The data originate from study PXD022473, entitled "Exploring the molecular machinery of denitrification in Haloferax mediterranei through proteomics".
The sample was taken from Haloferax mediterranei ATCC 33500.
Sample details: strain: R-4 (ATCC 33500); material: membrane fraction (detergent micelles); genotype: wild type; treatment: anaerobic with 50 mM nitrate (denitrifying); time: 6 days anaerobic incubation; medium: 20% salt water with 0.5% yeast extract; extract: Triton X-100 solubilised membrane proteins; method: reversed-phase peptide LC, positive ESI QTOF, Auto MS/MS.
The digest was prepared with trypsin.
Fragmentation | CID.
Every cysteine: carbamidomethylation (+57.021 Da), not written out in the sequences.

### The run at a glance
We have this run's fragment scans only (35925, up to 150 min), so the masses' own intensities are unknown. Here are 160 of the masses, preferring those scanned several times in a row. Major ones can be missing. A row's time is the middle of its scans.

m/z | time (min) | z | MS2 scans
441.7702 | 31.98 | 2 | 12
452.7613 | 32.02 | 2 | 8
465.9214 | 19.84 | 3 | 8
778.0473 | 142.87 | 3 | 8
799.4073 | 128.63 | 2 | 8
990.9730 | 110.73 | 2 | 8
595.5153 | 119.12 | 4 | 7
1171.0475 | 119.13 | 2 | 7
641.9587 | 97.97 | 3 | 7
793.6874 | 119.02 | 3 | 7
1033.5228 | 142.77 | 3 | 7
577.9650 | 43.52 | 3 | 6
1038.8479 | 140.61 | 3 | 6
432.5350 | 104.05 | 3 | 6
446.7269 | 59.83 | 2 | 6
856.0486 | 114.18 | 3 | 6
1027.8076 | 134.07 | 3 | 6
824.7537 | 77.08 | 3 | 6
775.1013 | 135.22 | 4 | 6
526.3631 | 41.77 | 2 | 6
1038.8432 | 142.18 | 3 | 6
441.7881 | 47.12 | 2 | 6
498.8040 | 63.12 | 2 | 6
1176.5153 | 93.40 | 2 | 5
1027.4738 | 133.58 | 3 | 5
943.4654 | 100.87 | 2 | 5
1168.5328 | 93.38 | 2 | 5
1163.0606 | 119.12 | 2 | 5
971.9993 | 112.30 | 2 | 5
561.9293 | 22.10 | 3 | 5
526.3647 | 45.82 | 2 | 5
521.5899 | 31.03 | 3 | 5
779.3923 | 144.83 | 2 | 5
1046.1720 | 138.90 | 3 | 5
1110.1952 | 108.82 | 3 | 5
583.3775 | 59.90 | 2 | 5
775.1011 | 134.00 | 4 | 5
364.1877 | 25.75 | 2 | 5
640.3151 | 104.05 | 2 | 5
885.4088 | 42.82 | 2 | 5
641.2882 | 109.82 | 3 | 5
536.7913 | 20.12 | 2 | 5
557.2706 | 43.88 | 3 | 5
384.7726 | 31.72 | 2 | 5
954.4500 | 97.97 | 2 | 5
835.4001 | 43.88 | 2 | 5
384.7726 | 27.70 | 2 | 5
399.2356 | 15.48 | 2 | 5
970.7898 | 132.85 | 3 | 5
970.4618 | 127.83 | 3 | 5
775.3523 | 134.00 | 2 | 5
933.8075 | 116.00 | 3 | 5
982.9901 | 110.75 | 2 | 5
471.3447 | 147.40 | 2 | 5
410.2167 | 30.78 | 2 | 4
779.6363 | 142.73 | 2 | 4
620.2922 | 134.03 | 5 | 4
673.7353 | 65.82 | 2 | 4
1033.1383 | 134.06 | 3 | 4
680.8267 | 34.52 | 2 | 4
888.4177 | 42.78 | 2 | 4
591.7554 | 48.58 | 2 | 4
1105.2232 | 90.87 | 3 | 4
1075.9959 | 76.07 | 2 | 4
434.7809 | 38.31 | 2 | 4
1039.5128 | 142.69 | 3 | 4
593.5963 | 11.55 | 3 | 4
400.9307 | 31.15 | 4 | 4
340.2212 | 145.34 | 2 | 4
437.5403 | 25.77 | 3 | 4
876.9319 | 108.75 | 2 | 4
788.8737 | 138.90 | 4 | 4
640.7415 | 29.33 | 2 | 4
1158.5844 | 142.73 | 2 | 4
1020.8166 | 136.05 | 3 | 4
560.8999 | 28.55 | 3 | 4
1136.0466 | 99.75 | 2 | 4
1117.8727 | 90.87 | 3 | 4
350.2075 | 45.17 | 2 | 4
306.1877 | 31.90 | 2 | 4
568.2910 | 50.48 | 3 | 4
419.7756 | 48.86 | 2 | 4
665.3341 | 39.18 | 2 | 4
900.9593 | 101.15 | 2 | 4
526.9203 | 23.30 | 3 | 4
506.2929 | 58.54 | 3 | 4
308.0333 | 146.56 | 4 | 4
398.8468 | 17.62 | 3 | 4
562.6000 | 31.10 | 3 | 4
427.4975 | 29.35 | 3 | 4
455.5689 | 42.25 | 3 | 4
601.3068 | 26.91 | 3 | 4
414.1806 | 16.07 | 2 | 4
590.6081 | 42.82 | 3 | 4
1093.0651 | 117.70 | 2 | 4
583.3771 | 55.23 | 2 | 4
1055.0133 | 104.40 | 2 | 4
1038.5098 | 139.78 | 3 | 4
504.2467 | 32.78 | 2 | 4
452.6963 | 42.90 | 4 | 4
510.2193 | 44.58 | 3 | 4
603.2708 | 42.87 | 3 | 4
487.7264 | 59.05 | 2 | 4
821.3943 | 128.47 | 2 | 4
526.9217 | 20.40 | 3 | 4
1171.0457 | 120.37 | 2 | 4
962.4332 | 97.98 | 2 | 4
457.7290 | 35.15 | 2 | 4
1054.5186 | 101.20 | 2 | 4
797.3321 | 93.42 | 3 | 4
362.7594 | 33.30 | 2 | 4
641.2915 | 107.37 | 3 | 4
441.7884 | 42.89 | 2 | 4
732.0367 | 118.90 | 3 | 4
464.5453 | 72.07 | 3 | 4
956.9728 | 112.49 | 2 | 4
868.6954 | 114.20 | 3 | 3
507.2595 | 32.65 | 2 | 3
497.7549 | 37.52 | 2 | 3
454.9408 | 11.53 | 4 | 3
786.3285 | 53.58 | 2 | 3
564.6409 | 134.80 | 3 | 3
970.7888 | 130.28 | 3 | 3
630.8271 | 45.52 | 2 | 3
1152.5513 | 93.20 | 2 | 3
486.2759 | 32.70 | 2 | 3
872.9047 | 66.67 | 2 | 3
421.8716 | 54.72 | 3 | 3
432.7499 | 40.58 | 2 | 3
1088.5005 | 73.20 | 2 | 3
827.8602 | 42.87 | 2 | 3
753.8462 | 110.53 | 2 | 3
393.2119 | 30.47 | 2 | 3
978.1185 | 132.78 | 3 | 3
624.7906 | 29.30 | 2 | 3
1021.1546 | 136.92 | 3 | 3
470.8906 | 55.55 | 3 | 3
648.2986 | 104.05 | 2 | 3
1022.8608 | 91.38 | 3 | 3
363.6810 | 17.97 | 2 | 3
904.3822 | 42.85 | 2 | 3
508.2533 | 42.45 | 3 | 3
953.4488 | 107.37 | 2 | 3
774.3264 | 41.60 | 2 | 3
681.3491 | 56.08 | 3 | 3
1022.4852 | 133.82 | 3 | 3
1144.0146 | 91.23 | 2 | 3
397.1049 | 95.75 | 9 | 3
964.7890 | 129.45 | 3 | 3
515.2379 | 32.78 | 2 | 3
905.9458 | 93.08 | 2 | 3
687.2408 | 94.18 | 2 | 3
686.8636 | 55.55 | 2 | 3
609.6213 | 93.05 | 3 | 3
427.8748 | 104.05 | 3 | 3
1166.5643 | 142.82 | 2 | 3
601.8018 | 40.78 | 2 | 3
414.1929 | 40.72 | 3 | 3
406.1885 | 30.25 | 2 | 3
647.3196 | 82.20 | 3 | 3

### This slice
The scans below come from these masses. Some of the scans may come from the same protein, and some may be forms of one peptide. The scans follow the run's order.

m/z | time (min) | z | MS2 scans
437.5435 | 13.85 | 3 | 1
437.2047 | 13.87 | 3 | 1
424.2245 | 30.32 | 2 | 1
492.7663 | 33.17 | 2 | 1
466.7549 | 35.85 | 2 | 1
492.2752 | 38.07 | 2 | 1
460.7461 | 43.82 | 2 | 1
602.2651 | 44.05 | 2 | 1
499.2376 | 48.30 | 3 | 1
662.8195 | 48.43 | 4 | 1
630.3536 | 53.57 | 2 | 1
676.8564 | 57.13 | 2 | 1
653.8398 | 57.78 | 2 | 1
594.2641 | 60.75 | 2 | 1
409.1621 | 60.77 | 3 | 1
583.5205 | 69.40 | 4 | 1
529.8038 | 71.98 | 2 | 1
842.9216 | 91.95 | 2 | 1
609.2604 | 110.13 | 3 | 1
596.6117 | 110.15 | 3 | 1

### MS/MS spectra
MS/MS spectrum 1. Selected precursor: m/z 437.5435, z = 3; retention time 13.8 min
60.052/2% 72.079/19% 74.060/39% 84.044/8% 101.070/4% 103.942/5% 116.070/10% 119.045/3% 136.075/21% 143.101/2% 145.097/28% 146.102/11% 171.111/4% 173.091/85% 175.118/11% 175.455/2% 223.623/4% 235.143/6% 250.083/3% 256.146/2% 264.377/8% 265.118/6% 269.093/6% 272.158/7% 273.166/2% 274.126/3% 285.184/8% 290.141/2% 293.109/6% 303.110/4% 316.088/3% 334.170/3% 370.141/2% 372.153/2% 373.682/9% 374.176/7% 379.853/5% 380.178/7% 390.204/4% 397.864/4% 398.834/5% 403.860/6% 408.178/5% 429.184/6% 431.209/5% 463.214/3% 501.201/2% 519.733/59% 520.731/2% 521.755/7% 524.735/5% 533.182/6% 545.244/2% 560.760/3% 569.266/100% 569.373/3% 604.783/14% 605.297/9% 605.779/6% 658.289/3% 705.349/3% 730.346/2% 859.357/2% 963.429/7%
Best candidate: TAVYEANDRDR via the M+1 peak
Conf.: almost certain
Source protein: Heme-binding protein (HFX_1953, I3R5Y9)
Fragment ions:
60.052/2%[?] 72.079/19%[immonium V] 74.060/39%[a_1] 84.044/8%[immonium E-H2O] 101.070/4%[?] 103.942/5%[?] 116.070/10%[?] 119.045/3%[?] 136.075/21%[immonium Y] 143.101/2%[?] 145.097/28%[a_2] 146.102/11%[?] 171.111/4%[internal AV] 173.091/85%[b_2] 175.118/11%[y_1] 175.455/2%[?] 223.623/4%[y_3++] 235.143/6%[?] 250.083/3%[?] 256.146/2%[?] 264.377/8%[?] 265.118/6%[internal YE-CO] 269.093/6%[?] 272.158/7%[b_3] 273.166/2%[?] 274.126/3%[?] 285.184/8%[?] 290.141/2%[y_2] 293.109/6%[internal YE] 303.110/4%[?] 316.088/3%[?] 334.170/3%[?] 370.141/2%[?] 372.153/2%[?] 373.682/9%[y_6++] 374.176/7%[?] 379.853/5%[?] 380.178/7%[?] 390.204/4%[?] 397.864/4%[?] 398.834/5%[?] 403.860/6%[?] 408.178/5%[?] 429.184/6%[?] 431.209/5%[p-H2O+++] 463.214/3%[internal AVYE] 501.201/2%[internal NDRD] 519.733/59%[y_8++] 520.731/2%[?] 521.755/7%[?] 524.735/5%[?] 533.182/6%[?] 545.244/2%[?] 560.760/3%[y_9-NH3++] 569.266/100%[y_9++] 569.373/3%[?] 604.783/14%[y_10++] 605.297/9%[?] 605.779/6%[?] 658.289/3%[y_5-NH3] 705.349/3%[?] 730.346/2%[?] 859.357/2%[?] 963.429/7%[?]

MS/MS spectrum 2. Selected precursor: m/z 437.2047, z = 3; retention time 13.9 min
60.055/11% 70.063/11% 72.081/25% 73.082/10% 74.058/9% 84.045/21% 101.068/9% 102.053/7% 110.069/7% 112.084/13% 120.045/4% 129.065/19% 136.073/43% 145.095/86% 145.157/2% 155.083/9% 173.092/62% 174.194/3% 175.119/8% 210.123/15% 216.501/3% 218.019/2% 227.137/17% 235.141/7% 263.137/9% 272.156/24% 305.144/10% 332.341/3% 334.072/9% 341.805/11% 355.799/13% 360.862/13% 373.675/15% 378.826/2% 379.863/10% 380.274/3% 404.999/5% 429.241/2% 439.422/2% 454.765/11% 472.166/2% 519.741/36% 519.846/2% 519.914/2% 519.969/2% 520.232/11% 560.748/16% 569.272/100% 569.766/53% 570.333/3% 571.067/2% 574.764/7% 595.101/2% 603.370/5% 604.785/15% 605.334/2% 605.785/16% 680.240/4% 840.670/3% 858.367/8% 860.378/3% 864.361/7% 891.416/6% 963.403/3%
Best candidate: TAVYEANDRDR
Conf.: about even
Source protein: Heme-binding protein (HFX_1953, I3R5Y9), if the peptide is right
Fragment ions:
60.055/11%[?] 70.063/11%[?] 72.081/25%[immonium V] 73.082/10%[?] 74.058/9%[?] 84.045/21%[immonium E-H2O] 101.068/9%[?] 102.053/7%[immonium E] 110.069/7%[?] 112.084/13%[?] 120.045/4%[?] 129.065/19%[?] 136.073/43%[immonium Y] 145.095/86%[a_2] 145.157/2%[?] 155.083/9%[b_2-H2O] 173.092/62%[b_2] 174.194/3%[?] 175.119/8%[y_1] 210.123/15%[?] 216.501/3%[?] 218.019/2%[?] 227.137/17%[?] 235.141/7%[internal VY-CO] 263.137/9%[internal VY] 272.156/24%[b_3] 305.144/10%[?] 332.341/3%[?] 334.072/9%[?] 341.805/11%[?] 355.799/13%[?] 360.862/13%[?] 373.675/15%[y_6++] 378.826/2%[?] 379.863/10%[?] 380.274/3%[?] 404.999/5%[?] 429.241/2%[?] 439.422/2%[?] 454.765/11%[?] 472.166/2%[?] 519.741/36%[y_8++] 519.846/2%[?] 519.914/2%[?] 519.969/2%[?] 520.232/11%[?] 560.748/16%[y_9-NH3++] 569.272/100%[y_9++] 569.766/53%[?] 570.333/3%[?] 571.067/2%[?] 574.764/7%[?] 595.101/2%[?] 603.370/5%[?] 604.785/15%[y_10++] 605.334/2%[?] 605.785/16%[?] 680.240/4%[?] 840.670/3%[?] 858.367/8%[y_7-NH3] 860.378/3%[?] 864.361/7%[b_8] 891.416/6%[?] 963.403/3%[?]

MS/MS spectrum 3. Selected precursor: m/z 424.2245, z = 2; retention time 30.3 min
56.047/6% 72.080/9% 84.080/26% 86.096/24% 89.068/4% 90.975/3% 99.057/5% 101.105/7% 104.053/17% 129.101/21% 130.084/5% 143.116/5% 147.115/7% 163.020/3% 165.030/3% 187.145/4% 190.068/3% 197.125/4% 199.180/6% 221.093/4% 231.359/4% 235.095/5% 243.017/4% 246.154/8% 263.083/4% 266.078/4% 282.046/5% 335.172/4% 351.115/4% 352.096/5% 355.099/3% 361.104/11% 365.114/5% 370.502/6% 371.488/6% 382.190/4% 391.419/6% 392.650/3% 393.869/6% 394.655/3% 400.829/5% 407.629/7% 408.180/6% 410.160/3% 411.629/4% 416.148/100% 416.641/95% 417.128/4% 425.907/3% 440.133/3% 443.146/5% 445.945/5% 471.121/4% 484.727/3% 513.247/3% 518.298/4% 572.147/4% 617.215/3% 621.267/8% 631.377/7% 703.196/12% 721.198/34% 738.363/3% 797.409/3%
Best candidate: ILMEDAR
Conf.: more likely than not
Source protein: ArsR family transcriptional regulator (lrp, I3R8G0), if the peptide is right
Fragment ions:
56.047/6%[?] 72.080/9%[?] 84.080/26%[?] 86.096/24%[immonium L/I] 89.068/4%[?] 90.975/3%[?] 99.057/5%[?] 101.105/7%[?] 104.053/17%[immonium M] 129.101/21%[?] 130.084/5%[?] 143.116/5%[?] 147.115/7%[?] 163.020/3%[?] 165.030/3%[?] 187.145/4%[?] 190.068/3%[?] 197.125/4%[?] 199.180/6%[a_2] 221.093/4%[?] 231.359/4%[?] 235.095/5%[?] 243.017/4%[?] 246.154/8%[y_2] 263.083/4%[?] 266.078/4%[?] 282.046/5%[?] 335.172/4%[?] 351.115/4%[?] 352.096/5%[?] 355.099/3%[?] 361.104/11%[?] 365.114/5%[?] 370.502/6%[?] 371.488/6%[?] 382.190/4%[?] 391.419/6%[?] 392.650/3%[?] 393.869/6%[?] 394.655/3%[?] 400.829/5%[?] 407.629/7%[?] 408.180/6%[?] 410.160/3%[?] 411.629/4%[?] 416.148/100%[?] 416.641/95%[?] 417.128/4%[?] 425.907/3%[?] 440.133/3%[?] 443.146/5%[?] 445.945/5%[?] 471.121/4%[?] 484.727/3%[?] 513.247/3%[?] 518.298/4%[?] 572.147/4%[?] 617.215/3%[?] 621.267/8%[y_5] 631.377/7%[?] 703.196/12%[?] 721.198/34%[?] 738.363/3%[?] 797.409/3%[?]

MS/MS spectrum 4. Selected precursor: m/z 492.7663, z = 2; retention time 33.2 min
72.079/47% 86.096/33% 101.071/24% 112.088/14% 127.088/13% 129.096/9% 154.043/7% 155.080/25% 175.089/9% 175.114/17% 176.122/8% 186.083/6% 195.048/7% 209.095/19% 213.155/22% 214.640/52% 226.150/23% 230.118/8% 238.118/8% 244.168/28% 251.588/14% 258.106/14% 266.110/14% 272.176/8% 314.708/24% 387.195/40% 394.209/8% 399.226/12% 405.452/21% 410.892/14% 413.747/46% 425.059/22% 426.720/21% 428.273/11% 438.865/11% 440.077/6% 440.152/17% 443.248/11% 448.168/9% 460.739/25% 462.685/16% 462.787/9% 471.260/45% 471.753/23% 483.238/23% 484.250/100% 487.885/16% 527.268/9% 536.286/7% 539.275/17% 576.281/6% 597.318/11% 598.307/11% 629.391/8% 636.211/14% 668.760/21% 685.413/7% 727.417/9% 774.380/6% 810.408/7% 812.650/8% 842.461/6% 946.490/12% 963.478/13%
Best candidate: (+43.01)-DVLADRPR
Conf.: about even
Source protein: Heme-binding protein (HFX_1953, I3R5Y9), if the peptide is right
Fragment ions:
72.079/47%[immonium V] 86.096/33%[immonium L/I] 101.071/24%[?] 112.088/14%[?] 127.088/13%[?] 129.096/9%[?] 154.043/7%[?] 155.080/25%[?] 175.089/9%[?] 175.114/17%[?] 176.122/8%[?] 186.083/6%[?] 195.048/7%[?] 209.095/19%[?] 213.155/22%[?] 214.640/52%[?] 226.150/23%[?] 230.118/8%[a_2] 238.118/8%[?] 244.168/28%[?] 251.588/14%[?] 258.106/14%[b_2] 266.110/14%[?] 272.176/8%[y_2] 314.708/24%[?] 387.195/40%[?] 394.209/8%[?] 399.226/12%[internal VLAD] 405.452/21%[?] 410.892/14%[?] 413.747/46%[y_7++] 425.059/22%[?] 426.720/21%[?] 428.273/11%[y_3] 438.865/11%[?] 440.077/6%[?] 440.152/17%[?] 443.248/11%[?] 448.168/9%[?] 460.739/25%[?] 462.685/16%[?] 462.787/9%[?] 471.260/45%[?] 471.753/23%[?] 483.238/23%[?] 484.250/100%[p-NH3++] 487.885/16%[?] 527.268/9%[?] 536.286/7%[?] 539.275/17%[?] 576.281/6%[?] 597.318/11%[y_5-NH3] 598.307/11%[?] 629.391/8%[?] 636.211/14%[?] 668.760/21%[?] 685.413/7%[?] 727.417/9%[y_6] 774.380/6%[?] 810.408/7%[b_7] 812.650/8%[?] 842.461/6%[?] 946.490/12%[?] 963.478/13%[?]

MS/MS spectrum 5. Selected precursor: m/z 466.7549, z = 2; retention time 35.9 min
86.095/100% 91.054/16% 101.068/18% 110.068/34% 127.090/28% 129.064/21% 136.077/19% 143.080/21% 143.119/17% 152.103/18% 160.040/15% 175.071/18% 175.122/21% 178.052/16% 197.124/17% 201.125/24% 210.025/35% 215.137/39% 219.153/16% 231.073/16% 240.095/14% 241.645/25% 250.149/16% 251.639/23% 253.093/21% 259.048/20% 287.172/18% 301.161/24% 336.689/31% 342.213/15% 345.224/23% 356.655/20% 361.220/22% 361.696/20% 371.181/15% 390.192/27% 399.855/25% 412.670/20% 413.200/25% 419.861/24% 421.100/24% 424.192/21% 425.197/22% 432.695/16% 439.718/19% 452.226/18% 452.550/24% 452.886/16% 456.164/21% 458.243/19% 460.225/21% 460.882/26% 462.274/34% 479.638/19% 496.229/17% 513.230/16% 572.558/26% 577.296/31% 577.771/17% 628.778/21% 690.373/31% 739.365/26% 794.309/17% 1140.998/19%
Best candidate: EILDTVSR
Conf.: almost certain
Source protein: Stress response protein (usp, I3R8Y2)
Fragment ions:
86.095/100%[immonium L/I] 91.054/16%[?] 101.068/18%[?] 110.068/34%[?] 127.090/28%[?] 129.064/21%[?] 136.077/19%[?] 143.080/21%[?] 143.119/17%[?] 152.103/18%[?] 160.040/15%[?] 175.071/18%[?] 175.122/21%[y_1] 178.052/16%[?] 197.124/17%[?] 201.125/24%[?] 210.025/35%[?] 215.137/39%[a_2] 219.153/16%[?] 231.073/16%[?] 240.095/14%[?] 241.645/25%[?] 250.149/16%[?] 251.639/23%[?] 253.093/21%[?] 259.048/20%[?] 287.172/18%[?] 301.161/24%[?] 336.689/31%[y_6-H2O++] 342.213/15%[?] 345.224/23%[?] 356.655/20%[?] 361.220/22%[y_3] 361.696/20%[?] 371.181/15%[?] 390.192/27%[?] 399.855/25%[?] 412.670/20%[?] 413.200/25%[?] 419.861/24%[?] 421.100/24%[?] 424.192/21%[?] 425.197/22%[?] 432.695/16%[?] 439.718/19%[?] 452.226/18%[?] 452.550/24%[?] 452.886/16%[?] 456.164/21%[?] 458.243/19%[p-NH3++] 460.225/21%[?] 460.882/26%[?] 462.274/34%[y_4] 479.638/19%[?] 496.229/17%[?] 513.230/16%[?] 572.558/26%[?] 577.296/31%[y_5] 577.771/17%[?] 628.778/21%[?] 690.373/31%[y_6] 739.365/26%[?] 794.309/17%[?] 1140.998/19%[?]

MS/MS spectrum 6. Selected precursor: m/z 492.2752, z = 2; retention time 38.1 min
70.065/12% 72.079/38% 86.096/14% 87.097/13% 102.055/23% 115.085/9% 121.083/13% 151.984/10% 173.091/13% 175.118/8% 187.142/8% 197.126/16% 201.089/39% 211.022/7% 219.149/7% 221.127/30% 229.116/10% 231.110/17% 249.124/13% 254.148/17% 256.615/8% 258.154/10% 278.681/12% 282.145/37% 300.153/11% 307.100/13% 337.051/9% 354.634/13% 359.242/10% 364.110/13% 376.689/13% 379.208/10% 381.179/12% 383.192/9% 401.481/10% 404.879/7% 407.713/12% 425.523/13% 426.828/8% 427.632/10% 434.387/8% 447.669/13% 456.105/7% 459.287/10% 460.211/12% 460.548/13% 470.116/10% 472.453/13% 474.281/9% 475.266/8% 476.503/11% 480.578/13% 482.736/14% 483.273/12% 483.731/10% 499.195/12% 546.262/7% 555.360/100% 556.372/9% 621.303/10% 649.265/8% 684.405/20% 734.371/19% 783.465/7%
Best candidate: EAVEPVLAR
Conf.: highly likely
Source protein: TIGR00341 family protein (HFX_2020, I3R652)
Fragment ions:
70.065/12%[immonium P] 72.079/38%[immonium V] 86.096/14%[immonium L/I] 87.097/13%[?] 102.055/23%[a_1] 115.085/9%[?] 121.083/13%[?] 151.984/10%[?] 173.091/13%[a_2] 175.118/8%[y_1] 187.142/8%[?] 197.126/16%[?] 201.089/39%[b_2] 211.022/7%[?] 219.149/7%[?] 221.127/30%[?] 229.116/10%[?] 231.110/17%[?] 249.124/13%[?] 254.148/17%[?] 256.615/8%[?] 258.154/10%[?] 278.681/12%[?] 282.145/37%[b_3-H2O] 300.153/11%[b_3] 307.100/13%[?] 337.051/9%[?] 354.634/13%[?] 359.242/10%[y_3] 364.110/13%[?] 376.689/13%[?] 379.208/10%[?] 381.179/12%[?] 383.192/9%[?] 401.481/10%[?] 404.879/7%[?] 407.713/12%[?] 425.523/13%[?] 426.828/8%[?] 427.632/10%[?] 434.387/8%[?] 447.669/13%[?] 456.105/7%[?] 459.287/10%[?] 460.211/12%[?] 460.548/13%[?] 470.116/10%[?] 472.453/13%[?] 474.281/9%[?] 475.266/8%[?] 476.503/11%[?] 480.578/13%[?] 482.736/14%[?] 483.273/12%[p-H2O++] 483.731/10%[?] 499.195/12%[?] 546.262/7%[?] 555.360/100%[y_5] 556.372/9%[?] 621.303/10%[?] 649.265/8%[?] 684.405/20%[y_6] 734.371/19%[?] 783.465/7%[y_7]

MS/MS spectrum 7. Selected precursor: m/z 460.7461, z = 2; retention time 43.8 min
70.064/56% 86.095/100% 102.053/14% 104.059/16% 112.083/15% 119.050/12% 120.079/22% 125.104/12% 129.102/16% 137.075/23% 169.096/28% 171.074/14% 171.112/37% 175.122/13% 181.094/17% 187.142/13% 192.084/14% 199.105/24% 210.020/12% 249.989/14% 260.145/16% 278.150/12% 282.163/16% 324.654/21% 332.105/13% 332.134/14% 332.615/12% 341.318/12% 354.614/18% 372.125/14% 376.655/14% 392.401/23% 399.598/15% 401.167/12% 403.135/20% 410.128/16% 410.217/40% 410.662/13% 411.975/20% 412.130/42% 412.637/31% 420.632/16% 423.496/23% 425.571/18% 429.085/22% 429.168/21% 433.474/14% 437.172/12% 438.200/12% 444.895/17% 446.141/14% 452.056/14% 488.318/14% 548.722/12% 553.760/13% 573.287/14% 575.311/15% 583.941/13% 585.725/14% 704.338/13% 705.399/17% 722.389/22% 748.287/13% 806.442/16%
Best candidate: TPFSEIAR
Conf.: highly likely
Source protein: ArsR family transcriptional regulator (lrp, I3R8G0)
Fragment ions:
70.064/56%[immonium P] 86.095/100%[immonium L/I] 102.053/14%[immonium E] 104.059/16%[?] 112.083/15%[?] 119.050/12%[?] 120.079/22%[immonium F] 125.104/12%[?] 129.102/16%[?] 137.075/23%[?] 169.096/28%[?] 171.074/14%[?] 171.112/37%[a_2] 175.122/13%[y_1] 181.094/17%[b_2-H2O] 187.142/13%[?] 192.084/14%[?] 199.105/24%[b_2] 210.020/12%[?] 249.989/14%[?] 260.145/16%[?] 278.150/12%[?] 282.163/16%[?] 324.654/21%[?] 332.105/13%[?] 332.134/14%[?] 332.615/12%[?] 341.318/12%[?] 354.614/18%[?] 372.125/14%[?] 376.655/14%[?] 392.401/23%[?] 399.598/15%[?] 401.167/12%[?] 403.135/20%[?] 410.128/16%[?] 410.217/40%[y_7++] 410.662/13%[?] 411.975/20%[?] 412.130/42%[?] 412.637/31%[?] 420.632/16%[?] 423.496/23%[?] 425.571/18%[?] 429.085/22%[?] 429.168/21%[?] 433.474/14%[?] 437.172/12%[?] 438.200/12%[?] 444.895/17%[?] 446.141/14%[?] 452.056/14%[?] 488.318/14%[?] 548.722/12%[?] 553.760/13%[?] 573.287/14%[?] 575.311/15%[y_5] 583.941/13%[?] 585.725/14%[?] 704.338/13%[?] 705.399/17%[?] 722.389/22%[y_6] 748.287/13%[?] 806.442/16%[?]

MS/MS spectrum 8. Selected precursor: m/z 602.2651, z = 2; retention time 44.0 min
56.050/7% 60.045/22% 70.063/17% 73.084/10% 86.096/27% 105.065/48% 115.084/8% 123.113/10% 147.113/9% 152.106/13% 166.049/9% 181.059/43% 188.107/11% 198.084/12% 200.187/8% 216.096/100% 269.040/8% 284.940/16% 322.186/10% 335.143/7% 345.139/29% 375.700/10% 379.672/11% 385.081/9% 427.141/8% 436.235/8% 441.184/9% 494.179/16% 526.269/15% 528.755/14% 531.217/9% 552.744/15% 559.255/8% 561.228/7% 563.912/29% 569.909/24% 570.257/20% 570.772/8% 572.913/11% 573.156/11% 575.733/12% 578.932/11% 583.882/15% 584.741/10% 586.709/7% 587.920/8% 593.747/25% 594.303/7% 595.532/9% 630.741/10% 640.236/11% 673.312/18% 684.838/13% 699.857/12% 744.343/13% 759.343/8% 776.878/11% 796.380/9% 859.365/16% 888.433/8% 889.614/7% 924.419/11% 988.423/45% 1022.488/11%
Best candidate: SQEDAM(+15.99)GFFR
Conf.: highly likely
Source protein: Heme-binding protein (HFX_1953, I3R5Y9)
Fragment ions:
56.050/7%[?] 60.045/22%[a_1] 70.063/17%[?] 73.084/10%[?] 86.096/27%[?] 105.065/48%[?] 115.084/8%[?] 123.113/10%[?] 147.113/9%[?] 152.106/13%[?] 166.049/9%[?] 181.059/43%[?] 188.107/11%[?] 198.084/12%[b_2-H2O] 200.187/8%[?] 216.096/100%[b_2] 269.040/8%[?] 284.940/16%[?] 322.186/10%[y_2] 335.143/7%[?] 345.139/29%[b_3] 375.700/10%[?] 379.672/11%[?] 385.081/9%[?] 427.141/8%[?] 436.235/8%[?] 441.184/9%[?] 494.179/16%[?] 526.269/15%[y_4] 528.755/14%[?] 531.217/9%[?] 552.744/15%[?] 559.255/8%[?] 561.228/7%[?] 563.912/29%[?] 569.909/24%[?] 570.257/20%[p-CH4SO++] 570.772/8%[?] 572.913/11%[?] 573.156/11%[?] 575.733/12%[?] 578.932/11%[?] 583.882/15%[?] 584.741/10%[?] 586.709/7%[?] 587.920/8%[?] 593.747/25%[p-NH3++] 594.303/7%[?] 595.532/9%[?] 630.741/10%[?] 640.236/11%[?] 673.312/18%[y_5] 684.838/13%[?] 699.857/12%[?] 744.343/13%[y_6] 759.343/8%[?] 776.878/11%[?] 796.380/9%[?] 859.365/16%[y_7] 888.433/8%[?] 889.614/7%[?] 924.419/11%[y_8-CH4SO] 988.423/45%[y_8] 1022.488/11%[?]

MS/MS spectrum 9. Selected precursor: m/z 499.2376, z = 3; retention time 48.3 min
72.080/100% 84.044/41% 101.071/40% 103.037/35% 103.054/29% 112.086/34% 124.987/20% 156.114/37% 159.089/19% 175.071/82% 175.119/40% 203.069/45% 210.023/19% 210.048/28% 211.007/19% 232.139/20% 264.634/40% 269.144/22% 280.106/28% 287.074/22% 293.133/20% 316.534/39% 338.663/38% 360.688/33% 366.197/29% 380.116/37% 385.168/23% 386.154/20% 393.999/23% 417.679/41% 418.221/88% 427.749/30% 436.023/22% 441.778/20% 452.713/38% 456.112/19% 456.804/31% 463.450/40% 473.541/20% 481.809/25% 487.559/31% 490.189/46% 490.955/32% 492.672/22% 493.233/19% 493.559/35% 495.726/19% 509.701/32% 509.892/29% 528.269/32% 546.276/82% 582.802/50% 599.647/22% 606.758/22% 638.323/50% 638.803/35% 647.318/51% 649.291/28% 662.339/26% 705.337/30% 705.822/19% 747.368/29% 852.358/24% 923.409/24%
Best candidate: SDEFRDTVQWGR
Conf.: almost certain
Source protein: Heme-binding protein (HFX_1953, I3R5Y9)
Fragment ions:
72.080/100%[immonium V] 84.044/41%[immonium E-H2O] 101.071/40%[immonium Q] 103.037/35%[?] 103.054/29%[?] 112.086/34%[immonium R-NH3] 124.987/20%[?] 156.114/37%[?] 159.089/19%[?] 175.071/82%[a_2] 175.119/40%[y_1] 203.069/45%[b_2] 210.023/19%[?] 210.048/28%[?] 211.007/19%[?] 232.139/20%[y_2] 264.634/40%[?] 269.144/22%[?] 280.106/28%[?] 287.074/22%[?] 293.133/20%[?] 316.534/39%[?] 338.663/38%[?] 360.688/33%[?] 366.197/29%[?] 380.116/37%[?] 385.168/23%[?] 386.154/20%[?] 393.999/23%[?] 417.679/41%[?] 418.221/88%[y_3] 427.749/30%[?] 436.023/22%[?] 441.778/20%[?] 452.713/38%[?] 456.112/19%[?] 456.804/31%[?] 463.450/40%[?] 473.541/20%[?] 481.809/25%[?] 487.559/31%[?] 490.189/46%[?] 490.955/32%[?] 492.672/22%[?] 493.233/19%[p-H2O+++] 493.559/35%[p-NH3+++] 495.726/19%[?] 509.701/32%[?] 509.892/29%[?] 528.269/32%[y_4-H2O] 546.276/82%[y_4] 582.802/50%[y_9++] 599.647/22%[?] 606.758/22%[?] 638.323/50%[y_10-H2O++] 638.803/35%[y_10-NH3++] 647.318/51%[y_10++] 649.291/28%[?] 662.339/26%[?] 705.337/30%[?] 705.822/19%[?] 747.368/29%[?] 852.358/24%[?] 923.409/24%[?]

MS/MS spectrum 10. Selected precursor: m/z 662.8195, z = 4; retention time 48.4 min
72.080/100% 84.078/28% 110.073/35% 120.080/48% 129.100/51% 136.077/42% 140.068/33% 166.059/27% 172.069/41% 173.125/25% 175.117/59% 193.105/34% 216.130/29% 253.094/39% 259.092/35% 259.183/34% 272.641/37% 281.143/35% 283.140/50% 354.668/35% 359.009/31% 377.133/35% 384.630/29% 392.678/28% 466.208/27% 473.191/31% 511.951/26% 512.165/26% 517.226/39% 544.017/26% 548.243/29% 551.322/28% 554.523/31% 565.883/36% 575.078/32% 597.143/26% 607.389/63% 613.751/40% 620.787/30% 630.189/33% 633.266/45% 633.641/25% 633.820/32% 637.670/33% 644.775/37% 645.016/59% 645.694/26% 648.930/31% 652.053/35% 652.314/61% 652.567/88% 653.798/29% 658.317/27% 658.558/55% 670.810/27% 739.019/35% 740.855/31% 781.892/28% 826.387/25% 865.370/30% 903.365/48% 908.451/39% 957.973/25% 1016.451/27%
Best candidate: unassigned

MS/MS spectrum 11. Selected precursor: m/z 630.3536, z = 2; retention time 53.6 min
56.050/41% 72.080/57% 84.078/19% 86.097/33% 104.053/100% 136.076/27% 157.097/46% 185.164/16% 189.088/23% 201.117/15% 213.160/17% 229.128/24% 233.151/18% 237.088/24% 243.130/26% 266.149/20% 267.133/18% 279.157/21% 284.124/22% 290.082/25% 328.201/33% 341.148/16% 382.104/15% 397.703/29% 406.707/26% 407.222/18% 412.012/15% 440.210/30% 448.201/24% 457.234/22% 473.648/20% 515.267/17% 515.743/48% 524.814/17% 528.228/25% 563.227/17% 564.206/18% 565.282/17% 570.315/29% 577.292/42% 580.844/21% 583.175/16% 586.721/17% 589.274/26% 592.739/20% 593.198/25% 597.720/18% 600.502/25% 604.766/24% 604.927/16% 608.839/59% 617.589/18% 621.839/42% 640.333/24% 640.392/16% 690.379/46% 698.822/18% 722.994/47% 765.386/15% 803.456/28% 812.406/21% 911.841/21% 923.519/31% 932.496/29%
Best candidate: VGK(+43.01)EILDTVSR
Conf.: highly likely
Source protein: Stress response protein (usp, I3R8Y2)
Fragment ions:
56.050/41%[?] 72.080/57%[immonium V] 84.078/19%[?] 86.097/33%[immonium L/I] 104.053/100%[?] 136.076/27%[?] 157.097/46%[b_2] 185.164/16%[?] 189.088/23%[?] 201.117/15%[?] 213.160/17%[?] 229.128/24%[?] 233.151/18%[?] 237.088/24%[?] 243.130/26%[?] 266.149/20%[?] 267.133/18%[?] 279.157/21%[?] 284.124/22%[?] 290.082/25%[?] 328.201/33%[b_3] 341.148/16%[?] 382.104/15%[?] 397.703/29%[?] 406.707/26%[?] 407.222/18%[?] 412.012/15%[?] 440.210/30%[b_4-NH3] 448.201/24%[?] 457.234/22%[b_4] 473.648/20%[?] 515.267/17%[?] 515.743/48%[?] 524.814/17%[?] 528.228/25%[?] 563.227/17%[?] 564.206/18%[?] 565.282/17%[?] 570.315/29%[b_5] 577.292/42%[y_5] 580.844/21%[?] 583.175/16%[?] 586.721/17%[?] 589.274/26%[?] 592.739/20%[?] 593.198/25%[?] 597.720/18%[?] 600.502/25%[?] 604.766/24%[?] 604.927/16%[?] 608.839/59%[?] 617.589/18%[?] 621.839/42%[p-NH3++] 640.333/24%[?] 640.392/16%[?] 690.379/46%[y_6] 698.822/18%[?] 722.994/47%[?] 765.386/15%[?] 803.456/28%[y_7] 812.406/21%[?] 911.841/21%[?] 923.519/31%[?] 932.496/29%[y_8]

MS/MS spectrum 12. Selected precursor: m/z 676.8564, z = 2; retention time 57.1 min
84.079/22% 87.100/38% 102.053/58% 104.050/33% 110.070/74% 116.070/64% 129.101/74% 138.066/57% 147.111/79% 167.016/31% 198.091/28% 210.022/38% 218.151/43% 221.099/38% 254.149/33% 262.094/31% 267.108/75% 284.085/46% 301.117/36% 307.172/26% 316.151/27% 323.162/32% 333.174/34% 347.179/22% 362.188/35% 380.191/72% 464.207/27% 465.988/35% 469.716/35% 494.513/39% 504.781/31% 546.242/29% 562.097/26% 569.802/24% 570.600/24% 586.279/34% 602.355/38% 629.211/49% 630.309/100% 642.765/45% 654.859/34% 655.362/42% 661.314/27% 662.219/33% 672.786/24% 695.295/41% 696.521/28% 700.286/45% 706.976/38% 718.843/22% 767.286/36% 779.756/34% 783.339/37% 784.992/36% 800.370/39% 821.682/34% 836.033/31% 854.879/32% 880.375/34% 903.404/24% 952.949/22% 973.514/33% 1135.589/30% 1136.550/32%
Best candidate: HELADEVLLDAK
Conf.: almost certain
Source protein: Alanine dehydrogenase (ocd1, I3R1P5)
Fragment ions:
84.079/22%[immonium K-NH3] 87.100/38%[?] 102.053/58%[immonium E] 104.050/33%[?] 110.070/74%[immonium H] 116.070/64%[?] 129.101/74%[y_1-H2O] 138.066/57%[?] 147.111/79%[y_1] 167.016/31%[?] 198.091/28%[?] 210.022/38%[?] 218.151/43%[y_2] 221.099/38%[?] 254.149/33%[?] 262.094/31%[?] 267.108/75%[b_2] 284.085/46%[?] 301.117/36%[?] 307.172/26%[?] 316.151/27%[y_3-NH3] 323.162/32%[?] 333.174/34%[y_3] 347.179/22%[?] 362.188/35%[?] 380.191/72%[b_3] 464.207/27%[?] 465.988/35%[?] 469.716/35%[?] 494.513/39%[?] 504.781/31%[?] 546.242/29%[?] 562.097/26%[?] 569.802/24%[?] 570.600/24%[?] 586.279/34%[?] 602.355/38%[?] 629.211/49%[?] 630.309/100%[?] 642.765/45%[?] 654.859/34%[?] 655.362/42%[?] 661.314/27%[?] 662.219/33%[?] 672.786/24%[?] 695.295/41%[b_6] 696.521/28%[?] 700.286/45%[?] 706.976/38%[?] 718.843/22%[?] 767.286/36%[?] 779.756/34%[?] 783.339/37%[?] 784.992/36%[?] 800.370/39%[?] 821.682/34%[?] 836.033/31%[?] 854.879/32%[?] 880.375/34%[?] 903.404/24%[?] 952.949/22%[?] 973.514/33%[y_9] 1135.589/30%[?] 1136.550/32%[?]

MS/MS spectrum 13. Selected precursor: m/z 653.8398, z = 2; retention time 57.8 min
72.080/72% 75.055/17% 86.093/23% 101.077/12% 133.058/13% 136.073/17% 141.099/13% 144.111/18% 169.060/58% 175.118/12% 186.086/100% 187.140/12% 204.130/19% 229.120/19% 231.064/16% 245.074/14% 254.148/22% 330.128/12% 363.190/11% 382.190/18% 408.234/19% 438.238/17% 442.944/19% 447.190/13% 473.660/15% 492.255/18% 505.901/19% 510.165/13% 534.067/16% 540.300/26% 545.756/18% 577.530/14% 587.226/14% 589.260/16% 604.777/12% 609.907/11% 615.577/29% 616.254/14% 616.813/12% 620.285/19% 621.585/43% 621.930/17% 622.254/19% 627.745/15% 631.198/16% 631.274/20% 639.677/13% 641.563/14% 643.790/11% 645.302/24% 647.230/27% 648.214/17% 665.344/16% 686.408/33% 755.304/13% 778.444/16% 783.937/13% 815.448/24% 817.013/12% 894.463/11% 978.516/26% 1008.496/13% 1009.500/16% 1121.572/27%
Best candidate: GQLDDLNIYAGK
Conf.: more likely than not
Source protein: Heme-binding protein (HFX_1953, I3R5Y9), if the peptide is right
Fragment ions:
72.080/72%[?] 75.055/17%[?] 86.093/23%[immonium L/I] 101.077/12%[?] 133.058/13%[?] 136.073/17%[immonium Y] 141.099/13%[?] 144.111/18%[?] 169.060/58%[b_2-NH3] 175.118/12%[?] 186.086/100%[b_2] 187.140/12%[?] 204.130/19%[?] 229.120/19%[?] 231.064/16%[?] 245.074/14%[?] 254.148/22%[?] 330.128/12%[?] 363.190/11%[?] 382.190/18%[?] 408.234/19%[?] 438.238/17%[y_4] 442.944/19%[?] 447.190/13%[?] 473.660/15%[?] 492.255/18%[?] 505.901/19%[?] 510.165/13%[?] 534.067/16%[?] 540.300/26%[?] 545.756/18%[?] 577.530/14%[?] 587.226/14%[?] 589.260/16%[?] 604.777/12%[?] 609.907/11%[?] 615.577/29%[?] 616.254/14%[?] 616.813/12%[y_11-NH3++] 620.285/19%[?] 621.585/43%[?] 621.930/17%[?] 622.254/19%[?] 627.745/15%[?] 631.198/16%[?] 631.274/20%[?] 639.677/13%[?] 641.563/14%[?] 643.790/11%[?] 645.302/24%[?] 647.230/27%[?] 648.214/17%[?] 665.344/16%[?] 686.408/33%[?] 755.304/13%[?] 778.444/16%[y_7] 783.937/13%[?] 815.448/24%[?] 817.013/12%[?] 894.463/11%[?] 978.516/26%[?] 1008.496/13%[y_9] 1009.500/16%[y_9 13C] 1121.572/27%[y_10]

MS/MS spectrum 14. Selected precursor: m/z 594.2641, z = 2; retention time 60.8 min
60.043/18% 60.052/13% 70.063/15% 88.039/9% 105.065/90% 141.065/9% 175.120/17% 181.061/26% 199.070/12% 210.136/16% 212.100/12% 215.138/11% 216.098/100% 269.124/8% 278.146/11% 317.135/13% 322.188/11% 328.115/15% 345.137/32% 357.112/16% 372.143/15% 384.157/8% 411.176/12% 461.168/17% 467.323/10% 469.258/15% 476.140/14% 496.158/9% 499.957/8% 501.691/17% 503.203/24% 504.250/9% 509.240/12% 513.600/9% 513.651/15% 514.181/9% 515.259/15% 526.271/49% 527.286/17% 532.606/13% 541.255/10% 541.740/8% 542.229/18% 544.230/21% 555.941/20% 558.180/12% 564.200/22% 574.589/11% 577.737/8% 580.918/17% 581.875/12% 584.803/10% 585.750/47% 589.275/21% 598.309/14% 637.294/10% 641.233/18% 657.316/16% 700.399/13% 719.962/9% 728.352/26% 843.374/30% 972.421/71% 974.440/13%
Against scan 8, the neutral mass is about 16.00 Da lighter. Recurring here: that scan's b_2, b_3, y_2 and y_4. Moved by the same mass: that scan's y_5 to 657.316, y_6 to 728.352, y_7 to 843.374, y_8 to 972.421.
Best candidate: SQEDAMGFFR
Conf.: almost certain
Source protein: Heme-binding protein (HFX_1953, I3R5Y9)
Fragment ions:
60.043/18%[a_1] 60.052/13%[?] 70.063/15%[?] 88.039/9%[immonium D] 105.065/90%[?] 141.065/9%[?] 175.120/17%[y_1] 181.061/26%[?] 199.070/12%[b_2-NH3] 210.136/16%[?] 212.100/12%[?] 215.138/11%[?] 216.098/100%[b_2] 269.124/8%[?] 278.146/11%[?] 317.135/13%[?] 322.188/11%[y_2] 328.115/15%[b_3-NH3] 345.137/32%[b_3] 357.112/16%[?] 372.143/15%[?] 384.157/8%[?] 411.176/12%[?] 461.168/17%[?] 467.323/10%[?] 469.258/15%[y_3] 476.140/14%[?] 496.158/9%[?] 499.957/8%[?] 501.691/17%[?] 503.203/24%[?] 504.250/9%[?] 509.240/12%[?] 513.600/9%[?] 513.651/15%[?] 514.181/9%[b_5-NH3] 515.259/15%[?] 526.271/49%[y_4] 527.286/17%[?] 532.606/13%[?] 541.255/10%[?] 541.740/8%[y_9-H2O++] 542.229/18%[y_9-NH3++] 544.230/21%[?] 555.941/20%[?] 558.180/12%[?] 564.200/22%[?] 574.589/11%[?] 577.737/8%[?] 580.918/17%[?] 581.875/12%[?] 584.803/10%[?] 585.750/47%[p-NH3++] 589.275/21%[?] 598.309/14%[?] 637.294/10%[?] 641.233/18%[?] 657.316/16%[y_5] 700.399/13%[?] 719.962/9%[?] 728.352/26%[y_6] 843.374/30%[y_7] 972.421/71%[y_8] 974.440/13%[?]

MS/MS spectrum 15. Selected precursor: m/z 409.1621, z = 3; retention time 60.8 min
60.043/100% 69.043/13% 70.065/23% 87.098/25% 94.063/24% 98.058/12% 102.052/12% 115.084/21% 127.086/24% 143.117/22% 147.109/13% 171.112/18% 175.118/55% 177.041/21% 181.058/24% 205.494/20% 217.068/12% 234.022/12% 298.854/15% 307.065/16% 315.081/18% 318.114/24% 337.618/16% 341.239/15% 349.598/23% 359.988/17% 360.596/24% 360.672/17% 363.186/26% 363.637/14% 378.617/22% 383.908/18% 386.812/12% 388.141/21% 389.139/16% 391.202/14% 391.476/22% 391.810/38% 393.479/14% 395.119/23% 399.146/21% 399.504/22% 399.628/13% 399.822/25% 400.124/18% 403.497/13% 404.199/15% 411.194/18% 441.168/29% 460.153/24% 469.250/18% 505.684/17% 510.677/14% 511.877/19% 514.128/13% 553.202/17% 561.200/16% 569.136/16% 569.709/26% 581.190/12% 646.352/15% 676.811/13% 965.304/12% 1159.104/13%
Best candidate: SQEDAMGFFR and a calcium ion in place of two protons (+37.947 Da), position not fixed by the fragments
Conf.: less likely
Source protein: Heme-binding protein (HFX_1953, I3R5Y9), if the peptide is right
Fragment ions:
60.043/100%[a_1] 69.043/13%[?] 70.065/23%[?] 87.098/25%[?] 94.063/24%[?] 98.058/12%[?] 102.052/12%[immonium E] 115.084/21%[?] 127.086/24%[?] 143.117/22%[?] 147.109/13%[?] 171.112/18%[?] 175.118/55%[y_1] 177.041/21%[?] 181.058/24%[?] 205.494/20%[?] 217.068/12%[?] 234.022/12%[?] 298.854/15%[?] 307.065/16%[?] 315.081/18%[?] 318.114/24%[?] 337.618/16%[?] 341.239/15%[?] 349.598/23%[?] 359.988/17%[?] 360.596/24%[?] 360.672/17%[?] 363.186/26%[?] 363.637/14%[?] 378.617/22%[?] 383.908/18%[?] 386.812/12%[?] 388.141/21%[?] 389.139/16%[?] 391.202/14%[?] 391.476/22%[?] 391.810/38%[?] 393.479/14%[?] 395.119/23%[?] 399.146/21%[?] 399.504/22%[?] 399.628/13%[?] 399.822/25%[?] 400.124/18%[?] 403.497/13%[?] 404.199/15%[?] 411.194/18%[?] 441.168/29%[y_7++] 460.153/24%[?] 469.250/18%[y_3] 505.684/17%[y_8++] 510.677/14%[?] 511.877/19%[?] 514.128/13%[?] 553.202/17%[?] 561.200/16%[y_9-NH3++] 569.136/16%[b_5] 569.709/26%[y_9++] 581.190/12%[?] 646.352/15%[?] 676.811/13%[?] 965.304/12%[?] 1159.104/13%[?]

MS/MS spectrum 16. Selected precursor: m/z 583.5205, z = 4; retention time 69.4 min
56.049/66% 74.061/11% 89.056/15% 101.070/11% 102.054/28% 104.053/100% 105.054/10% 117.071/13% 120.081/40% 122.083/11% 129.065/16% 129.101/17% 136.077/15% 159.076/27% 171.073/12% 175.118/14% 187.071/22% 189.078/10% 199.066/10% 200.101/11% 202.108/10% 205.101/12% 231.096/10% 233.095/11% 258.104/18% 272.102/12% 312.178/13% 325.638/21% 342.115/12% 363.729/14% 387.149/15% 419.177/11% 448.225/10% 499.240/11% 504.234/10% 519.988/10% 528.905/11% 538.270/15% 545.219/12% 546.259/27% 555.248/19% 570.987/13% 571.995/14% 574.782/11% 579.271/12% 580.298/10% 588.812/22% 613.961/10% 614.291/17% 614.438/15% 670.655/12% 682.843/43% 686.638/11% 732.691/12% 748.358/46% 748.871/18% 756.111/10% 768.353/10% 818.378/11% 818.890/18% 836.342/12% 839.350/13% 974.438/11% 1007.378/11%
Best candidate: AGEESGFGTMGMFYTVKPEHR
Conf.: highly likely
Source protein: Heme-binding protein (HFX_1953, I3R5Y9)
Fragment ions:
56.049/66%[?] 74.061/11%[immonium T] 89.056/15%[?] 101.070/11%[a_2] 102.054/28%[immonium E] 104.053/100%[immonium M] 105.054/10%[?] 117.071/13%[?] 120.081/40%[immonium F] 122.083/11%[?] 129.065/16%[b_2] 129.101/17%[?] 136.077/15%[immonium Y] 159.076/27%[internal GT] 171.073/12%[?] 175.118/14%[y_1] 187.071/22%[internal GE] 189.078/10%[?] 199.066/10%[?] 200.101/11%[?] 202.108/10%[?] 205.101/12%[internal TM-CO] 231.096/10%[?] 233.095/11%[internal TM] 258.104/18%[b_3] 272.102/12%[?] 312.178/13%[y_2] 325.638/21%[?] 342.115/12%[?] 363.729/14%[?] 387.149/15%[b_4] 419.177/11%[?] 448.225/10%[?] 499.240/11%[y_12+++] 504.234/10%[?] 519.988/10%[?] 528.905/11%[?] 538.270/15%[y_4] 545.219/12%[?] 546.259/27%[?] 555.248/19%[?] 570.987/13%[?] 571.995/14%[?] 574.782/11%[?] 579.271/12%[p-NH3++++] 580.298/10%[y_9-NH3++] 588.812/22%[y_9++] 613.961/10%[?] 614.291/17%[?] 614.438/15%[?] 670.655/12%[?] 682.843/43%[y_11++] 686.638/11%[?] 732.691/12%[?] 748.358/46%[y_12++] 748.871/18%[?] 756.111/10%[?] 768.353/10%[?] 818.378/11%[y_14-H2O++] 818.890/18%[y_14-NH3++] 836.342/12%[b_9] 839.350/13%[?] 974.438/11%[?] 1007.378/11%[?]

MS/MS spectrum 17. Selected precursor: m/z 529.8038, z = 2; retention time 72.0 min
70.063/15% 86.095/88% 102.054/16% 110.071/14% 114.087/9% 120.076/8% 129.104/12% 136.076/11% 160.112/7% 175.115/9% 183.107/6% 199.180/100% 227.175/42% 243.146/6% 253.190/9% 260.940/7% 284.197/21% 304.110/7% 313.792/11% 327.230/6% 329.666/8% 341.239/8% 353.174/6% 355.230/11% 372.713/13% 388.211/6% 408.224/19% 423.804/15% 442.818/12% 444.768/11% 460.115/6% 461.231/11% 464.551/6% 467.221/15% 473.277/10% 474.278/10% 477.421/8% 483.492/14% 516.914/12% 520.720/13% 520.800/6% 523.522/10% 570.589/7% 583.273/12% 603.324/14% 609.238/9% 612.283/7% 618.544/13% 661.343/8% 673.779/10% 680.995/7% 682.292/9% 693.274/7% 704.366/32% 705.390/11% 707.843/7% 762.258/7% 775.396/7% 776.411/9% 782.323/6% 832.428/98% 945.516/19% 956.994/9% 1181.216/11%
Best candidate: LLGATEWLR
Conf.: almost certain
Source protein: Hydrolase (HFX_2616, I3R7T4)
Fragment ions:
70.063/15%[?] 86.095/88%[immonium L/I] 102.054/16%[immonium E] 110.071/14%[?] 114.087/9%[?] 120.076/8%[?] 129.104/12%[?] 136.076/11%[?] 160.112/7%[?] 175.115/9%[y_1] 183.107/6%[?] 199.180/100%[a_2] 227.175/42%[b_2] 243.146/6%[?] 253.190/9%[?] 260.940/7%[?] 284.197/21%[b_3] 304.110/7%[?] 313.792/11%[?] 327.230/6%[?] 329.666/8%[?] 341.239/8%[?] 353.174/6%[?] 355.230/11%[b_4] 372.713/13%[?] 388.211/6%[y_6++] 408.224/19%[?] 423.804/15%[?] 442.818/12%[?] 444.768/11%[?] 460.115/6%[?] 461.231/11%[?] 464.551/6%[?] 467.221/15%[?] 473.277/10%[?] 474.278/10%[y_3] 477.421/8%[?] 483.492/14%[?] 516.914/12%[?] 520.720/13%[?] 520.800/6%[p-H2O++] 523.522/10%[?] 570.589/7%[?] 583.273/12%[?] 603.324/14%[y_4] 609.238/9%[?] 612.283/7%[?] 618.544/13%[?] 661.343/8%[?] 673.779/10%[?] 680.995/7%[?] 682.292/9%[?] 693.274/7%[?] 704.366/32%[y_5] 705.390/11%[?] 707.843/7%[?] 762.258/7%[?] 775.396/7%[y_6] 776.411/9%[?] 782.323/6%[?] 832.428/98%[y_7] 945.516/19%[y_8] 956.994/9%[?] 1181.216/11%[?]

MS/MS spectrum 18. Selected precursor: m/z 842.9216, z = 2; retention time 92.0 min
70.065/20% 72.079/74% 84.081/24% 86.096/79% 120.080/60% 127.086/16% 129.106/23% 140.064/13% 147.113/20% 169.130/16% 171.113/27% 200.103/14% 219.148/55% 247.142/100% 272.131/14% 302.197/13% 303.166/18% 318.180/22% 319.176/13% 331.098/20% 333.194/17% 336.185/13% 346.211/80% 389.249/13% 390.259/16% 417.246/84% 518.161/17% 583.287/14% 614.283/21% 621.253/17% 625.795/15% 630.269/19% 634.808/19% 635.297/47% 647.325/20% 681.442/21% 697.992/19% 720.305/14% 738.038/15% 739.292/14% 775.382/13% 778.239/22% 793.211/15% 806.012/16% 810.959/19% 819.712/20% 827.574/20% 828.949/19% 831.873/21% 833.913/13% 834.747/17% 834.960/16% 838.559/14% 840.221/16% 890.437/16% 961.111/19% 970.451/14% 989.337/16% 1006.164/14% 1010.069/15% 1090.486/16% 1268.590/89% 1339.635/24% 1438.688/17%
Best candidate: FVVAPTTISECFWK
Conf.: highly likely
Source protein: 2-oxoglutarate synthase subunit KorA (korA, I3R2X3)
Fragment ions:
70.065/20%[immonium P] 72.079/74%[immonium V] 84.081/24%[immonium K-NH3] 86.096/79%[immonium L/I] 120.080/60%[immonium F] 127.086/16%[?] 129.106/23%[?] 140.064/13%[?] 147.113/20%[y_1] 169.130/16%[?] 171.113/27%[internal VA] 200.103/14%[?] 219.148/55%[a_2] 247.142/100%[b_2] 272.131/14%[?] 302.197/13%[?] 303.166/18%[?] 318.180/22%[?] 319.176/13%[?] 331.098/20%[?] 333.194/17%[y_2] 336.185/13%[?] 346.211/80%[b_3] 389.249/13%[?] 390.259/16%[?] 417.246/84%[b_4] 518.161/17%[?] 583.287/14%[?] 614.283/21%[?] 621.253/17%[?] 625.795/15%[y_10-H2O++] 630.269/19%[?] 634.808/19%[y_10++] 635.297/47%[?] 647.325/20%[?] 681.442/21%[?] 697.992/19%[?] 720.305/14%[?] 738.038/15%[?] 739.292/14%[?] 775.382/13%[?] 778.239/22%[?] 793.211/15%[?] 806.012/16%[?] 810.959/19%[?] 819.712/20%[?] 827.574/20%[?] 828.949/19%[?] 831.873/21%[?] 833.913/13%[p-H2O++] 834.747/17%[?] 834.960/16%[?] 838.559/14%[?] 840.221/16%[?] 890.437/16%[?] 961.111/19%[?] 970.451/14%[?] 989.337/16%[?] 1006.164/14%[?] 1010.069/15%[?] 1090.486/16%[?] 1268.590/89%[y_10] 1339.635/24%[y_11] 1438.688/17%[y_12]

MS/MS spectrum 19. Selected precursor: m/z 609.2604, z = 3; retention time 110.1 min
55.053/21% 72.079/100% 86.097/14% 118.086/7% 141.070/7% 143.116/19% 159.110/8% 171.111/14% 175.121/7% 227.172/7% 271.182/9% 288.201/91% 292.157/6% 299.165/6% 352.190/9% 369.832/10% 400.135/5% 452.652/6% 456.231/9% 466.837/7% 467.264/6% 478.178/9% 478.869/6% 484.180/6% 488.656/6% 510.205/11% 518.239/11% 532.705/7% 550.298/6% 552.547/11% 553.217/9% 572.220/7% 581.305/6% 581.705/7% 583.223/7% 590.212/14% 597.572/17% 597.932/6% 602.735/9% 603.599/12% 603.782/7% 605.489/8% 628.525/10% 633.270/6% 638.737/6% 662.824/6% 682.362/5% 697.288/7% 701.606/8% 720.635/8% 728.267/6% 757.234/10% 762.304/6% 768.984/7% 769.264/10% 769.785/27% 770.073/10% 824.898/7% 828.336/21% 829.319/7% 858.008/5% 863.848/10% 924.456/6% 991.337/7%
Best candidate: VADFIDAFEDDFDIR with a calcium ion in place of two protons (+37.947 Da); the site is not settled
Conf.: highly likely
Source protein: Alanine dehydrogenase (ocd1, I3R1P5)
Fragment ions:
55.053/21%[?] 72.079/100%[immonium V] 86.097/14%[immonium L/I] 118.086/7%[?] 141.070/7%[?] 143.116/19%[a_2] 159.110/8%[?] 171.111/14%[b_2] 175.121/7%[y_1] 227.172/7%[?] 271.182/9%[?] 288.201/91%[y_2] 292.157/6%[?] 299.165/6%[?] 352.190/9%[?] 369.832/10%[?] 400.135/5%[?] 452.652/6%[?] 456.231/9%[?] 466.837/7%[?] 467.264/6%[?] 478.178/9%[?] 478.869/6%[?] 484.180/6%[?] 488.656/6%[?] 510.205/11%[?] 518.239/11%[?] 532.705/7%[?] 550.298/6%[y_4] 552.547/11%[?] 553.217/9%[?] 572.220/7%[?] 581.305/6%[?] 581.705/7%[?] 583.223/7%[y_9++] 590.212/14%[?] 597.572/17%[?] 597.932/6%[?] 602.735/9%[?] 603.599/12%[?] 603.782/7%[?] 605.489/8%[?] 628.525/10%[?] 633.270/6%[?] 638.737/6%[?] 662.824/6%[?] 682.362/5%[?] 697.288/7%[y_11++] 701.606/8%[?] 720.635/8%[?] 728.267/6%[?] 757.234/10%[?] 762.304/6%[y_12-NH3++] 768.984/7%[?] 769.264/10%[?] 769.785/27%[?] 770.073/10%[?] 824.898/7%[?] 828.336/21%[y_13++] 829.319/7%[?] 858.008/5%[?] 863.848/10%[y_14++] 924.456/6%[?] 991.337/7%[?]

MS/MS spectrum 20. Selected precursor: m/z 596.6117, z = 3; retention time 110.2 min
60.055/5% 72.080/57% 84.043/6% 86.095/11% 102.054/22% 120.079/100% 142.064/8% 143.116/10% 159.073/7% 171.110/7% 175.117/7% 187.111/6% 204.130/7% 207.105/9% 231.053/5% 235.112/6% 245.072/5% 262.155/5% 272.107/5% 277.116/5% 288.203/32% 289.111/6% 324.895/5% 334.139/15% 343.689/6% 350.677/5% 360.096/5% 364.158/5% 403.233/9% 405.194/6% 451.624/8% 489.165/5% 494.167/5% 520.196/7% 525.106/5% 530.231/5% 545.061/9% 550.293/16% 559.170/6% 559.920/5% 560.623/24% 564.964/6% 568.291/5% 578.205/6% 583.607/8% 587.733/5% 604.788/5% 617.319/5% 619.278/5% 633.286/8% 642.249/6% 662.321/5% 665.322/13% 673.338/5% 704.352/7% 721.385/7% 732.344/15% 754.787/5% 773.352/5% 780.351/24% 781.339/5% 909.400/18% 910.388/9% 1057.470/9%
Relative to scan 19, this peptide measures about 37.95 Da lighter. Shared peaks include scan 19's b_2, y_1, y_2 and y_4.
Best candidate: VADFIDAFEDDFDIR
Conf.: almost certain
Source protein: Alanine dehydrogenase (ocd1, I3R1P5)
Fragment ions:
60.055/5%[?] 72.080/57%[immonium V] 84.043/6%[immonium E-H2O] 86.095/11%[immonium L/I] 102.054/22%[immonium E] 120.079/100%[immonium F] 142.064/8%[?] 143.116/10%[a_2] 159.073/7%[?] 171.110/7%[b_2] 175.117/7%[y_1] 187.111/6%[?] 204.130/7%[?] 207.105/9%[?] 231.053/5%[?] 235.112/6%[?] 245.072/5%[?] 262.155/5%[?] 272.107/5%[?] 277.116/5%[internal FE] 288.203/32%[y_2] 289.111/6%[?] 324.895/5%[?] 334.139/15%[internal ADF] 343.689/6%[?] 350.677/5%[?] 360.096/5%[?] 364.158/5%[?] 403.233/9%[y_3] 405.194/6%[?] 451.624/8%[?] 489.165/5%[?] 494.167/5%[?] 520.196/7%[?] 525.106/5%[?] 530.231/5%[?] 545.061/9%[?] 550.293/16%[y_4] 559.170/6%[?] 559.920/5%[?] 560.623/24%[?] 564.964/6%[?] 568.291/5%[?] 578.205/6%[?] 583.607/8%[?] 587.733/5%[?] 604.788/5%[?] 617.319/5%[?] 619.278/5%[?] 633.286/8%[?] 642.249/6%[?] 662.321/5%[?] 665.322/13%[y_5] 673.338/5%[?] 704.352/7%[?] 721.385/7%[?] 732.344/15%[b_7] 754.787/5%[?] 773.352/5%[?] 780.351/24%[y_6] 781.339/5%[?] 909.400/18%[y_7] 910.388/9%[?] 1057.470/9%[?]

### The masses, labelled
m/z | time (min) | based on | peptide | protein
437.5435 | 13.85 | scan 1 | TAVYEANDRDR via the M+1 peak | Heme-binding protein (I3R5Y9)
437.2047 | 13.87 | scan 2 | TAVYEANDRDR (uncertain) | Heme-binding protein (I3R5Y9), if the peptide is right
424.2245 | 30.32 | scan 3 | ILMEDAR (uncertain) | lrp, if the peptide is right
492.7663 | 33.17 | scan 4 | (+43.01)-DVLADRPR (only a guess) | Heme-binding protein (I3R5Y9), if the peptide is right
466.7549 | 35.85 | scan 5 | EILDTVSR | usp
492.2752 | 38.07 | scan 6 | EAVEPVLAR | TIGR00341 family protein (I3R652)
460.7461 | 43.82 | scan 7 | TPFSEIAR | lrp
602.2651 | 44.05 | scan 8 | SQEDAM(+15.99)GFFR | Heme-binding protein (I3R5Y9)
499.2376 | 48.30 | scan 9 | SDEFRDTVQWGR | Heme-binding protein (I3R5Y9)
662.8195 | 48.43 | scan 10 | no label | -
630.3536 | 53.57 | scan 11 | VGK(+43.01)EILDTVSR | usp
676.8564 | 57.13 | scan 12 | HELADEVLLDAK | ocd1
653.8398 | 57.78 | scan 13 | GQLDDLNIYAGK (uncertain) | Heme-binding protein (I3R5Y9), if the peptide is right
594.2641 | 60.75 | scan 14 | SQEDAMGFFR | Heme-binding protein (I3R5Y9)
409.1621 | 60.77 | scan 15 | SQEDAMGFFR with a calcium ion in place of two protons (+37.947 Da) (unlocalised) (only a guess) | Heme-binding protein (I3R5Y9), if the peptide is right
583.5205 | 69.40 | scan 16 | AGEESGFGTMGMFYTVKPEHR | Heme-binding protein (I3R5Y9)
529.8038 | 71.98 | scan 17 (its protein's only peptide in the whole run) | LLGATEWLR | Hydrolase (I3R7T4) (rests on one peptide)
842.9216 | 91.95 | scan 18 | FVVAPTTISECFWK | korA
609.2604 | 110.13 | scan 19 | VADFIDAFEDDFDIR with a calcium ion in place of two protons (+37.947 Da) (unlocalised) | ocd1
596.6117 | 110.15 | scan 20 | VADFIDAFEDDFDIR | ocd1

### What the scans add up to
- Scans 1, 8, 9, 14 and 16: 4 peptides of Heme-binding protein (HFX_1953, I3R5Y9). These scans cover residues 374-384, 414-434 and 477-498 of its 511 residues. Scans 2, 4, 13 and 15 may belong here too.
- Scans 5 and 11: 2 peptides of Stress response protein (usp, I3R8Y2). These scans cover residues 79-89 of its 129 residues.
- Scans 12, 19 and 20: 2 peptides of Alanine dehydrogenase (ocd1, I3R1P5). These scans cover residues 171-185 and 231-242 of its 332 residues.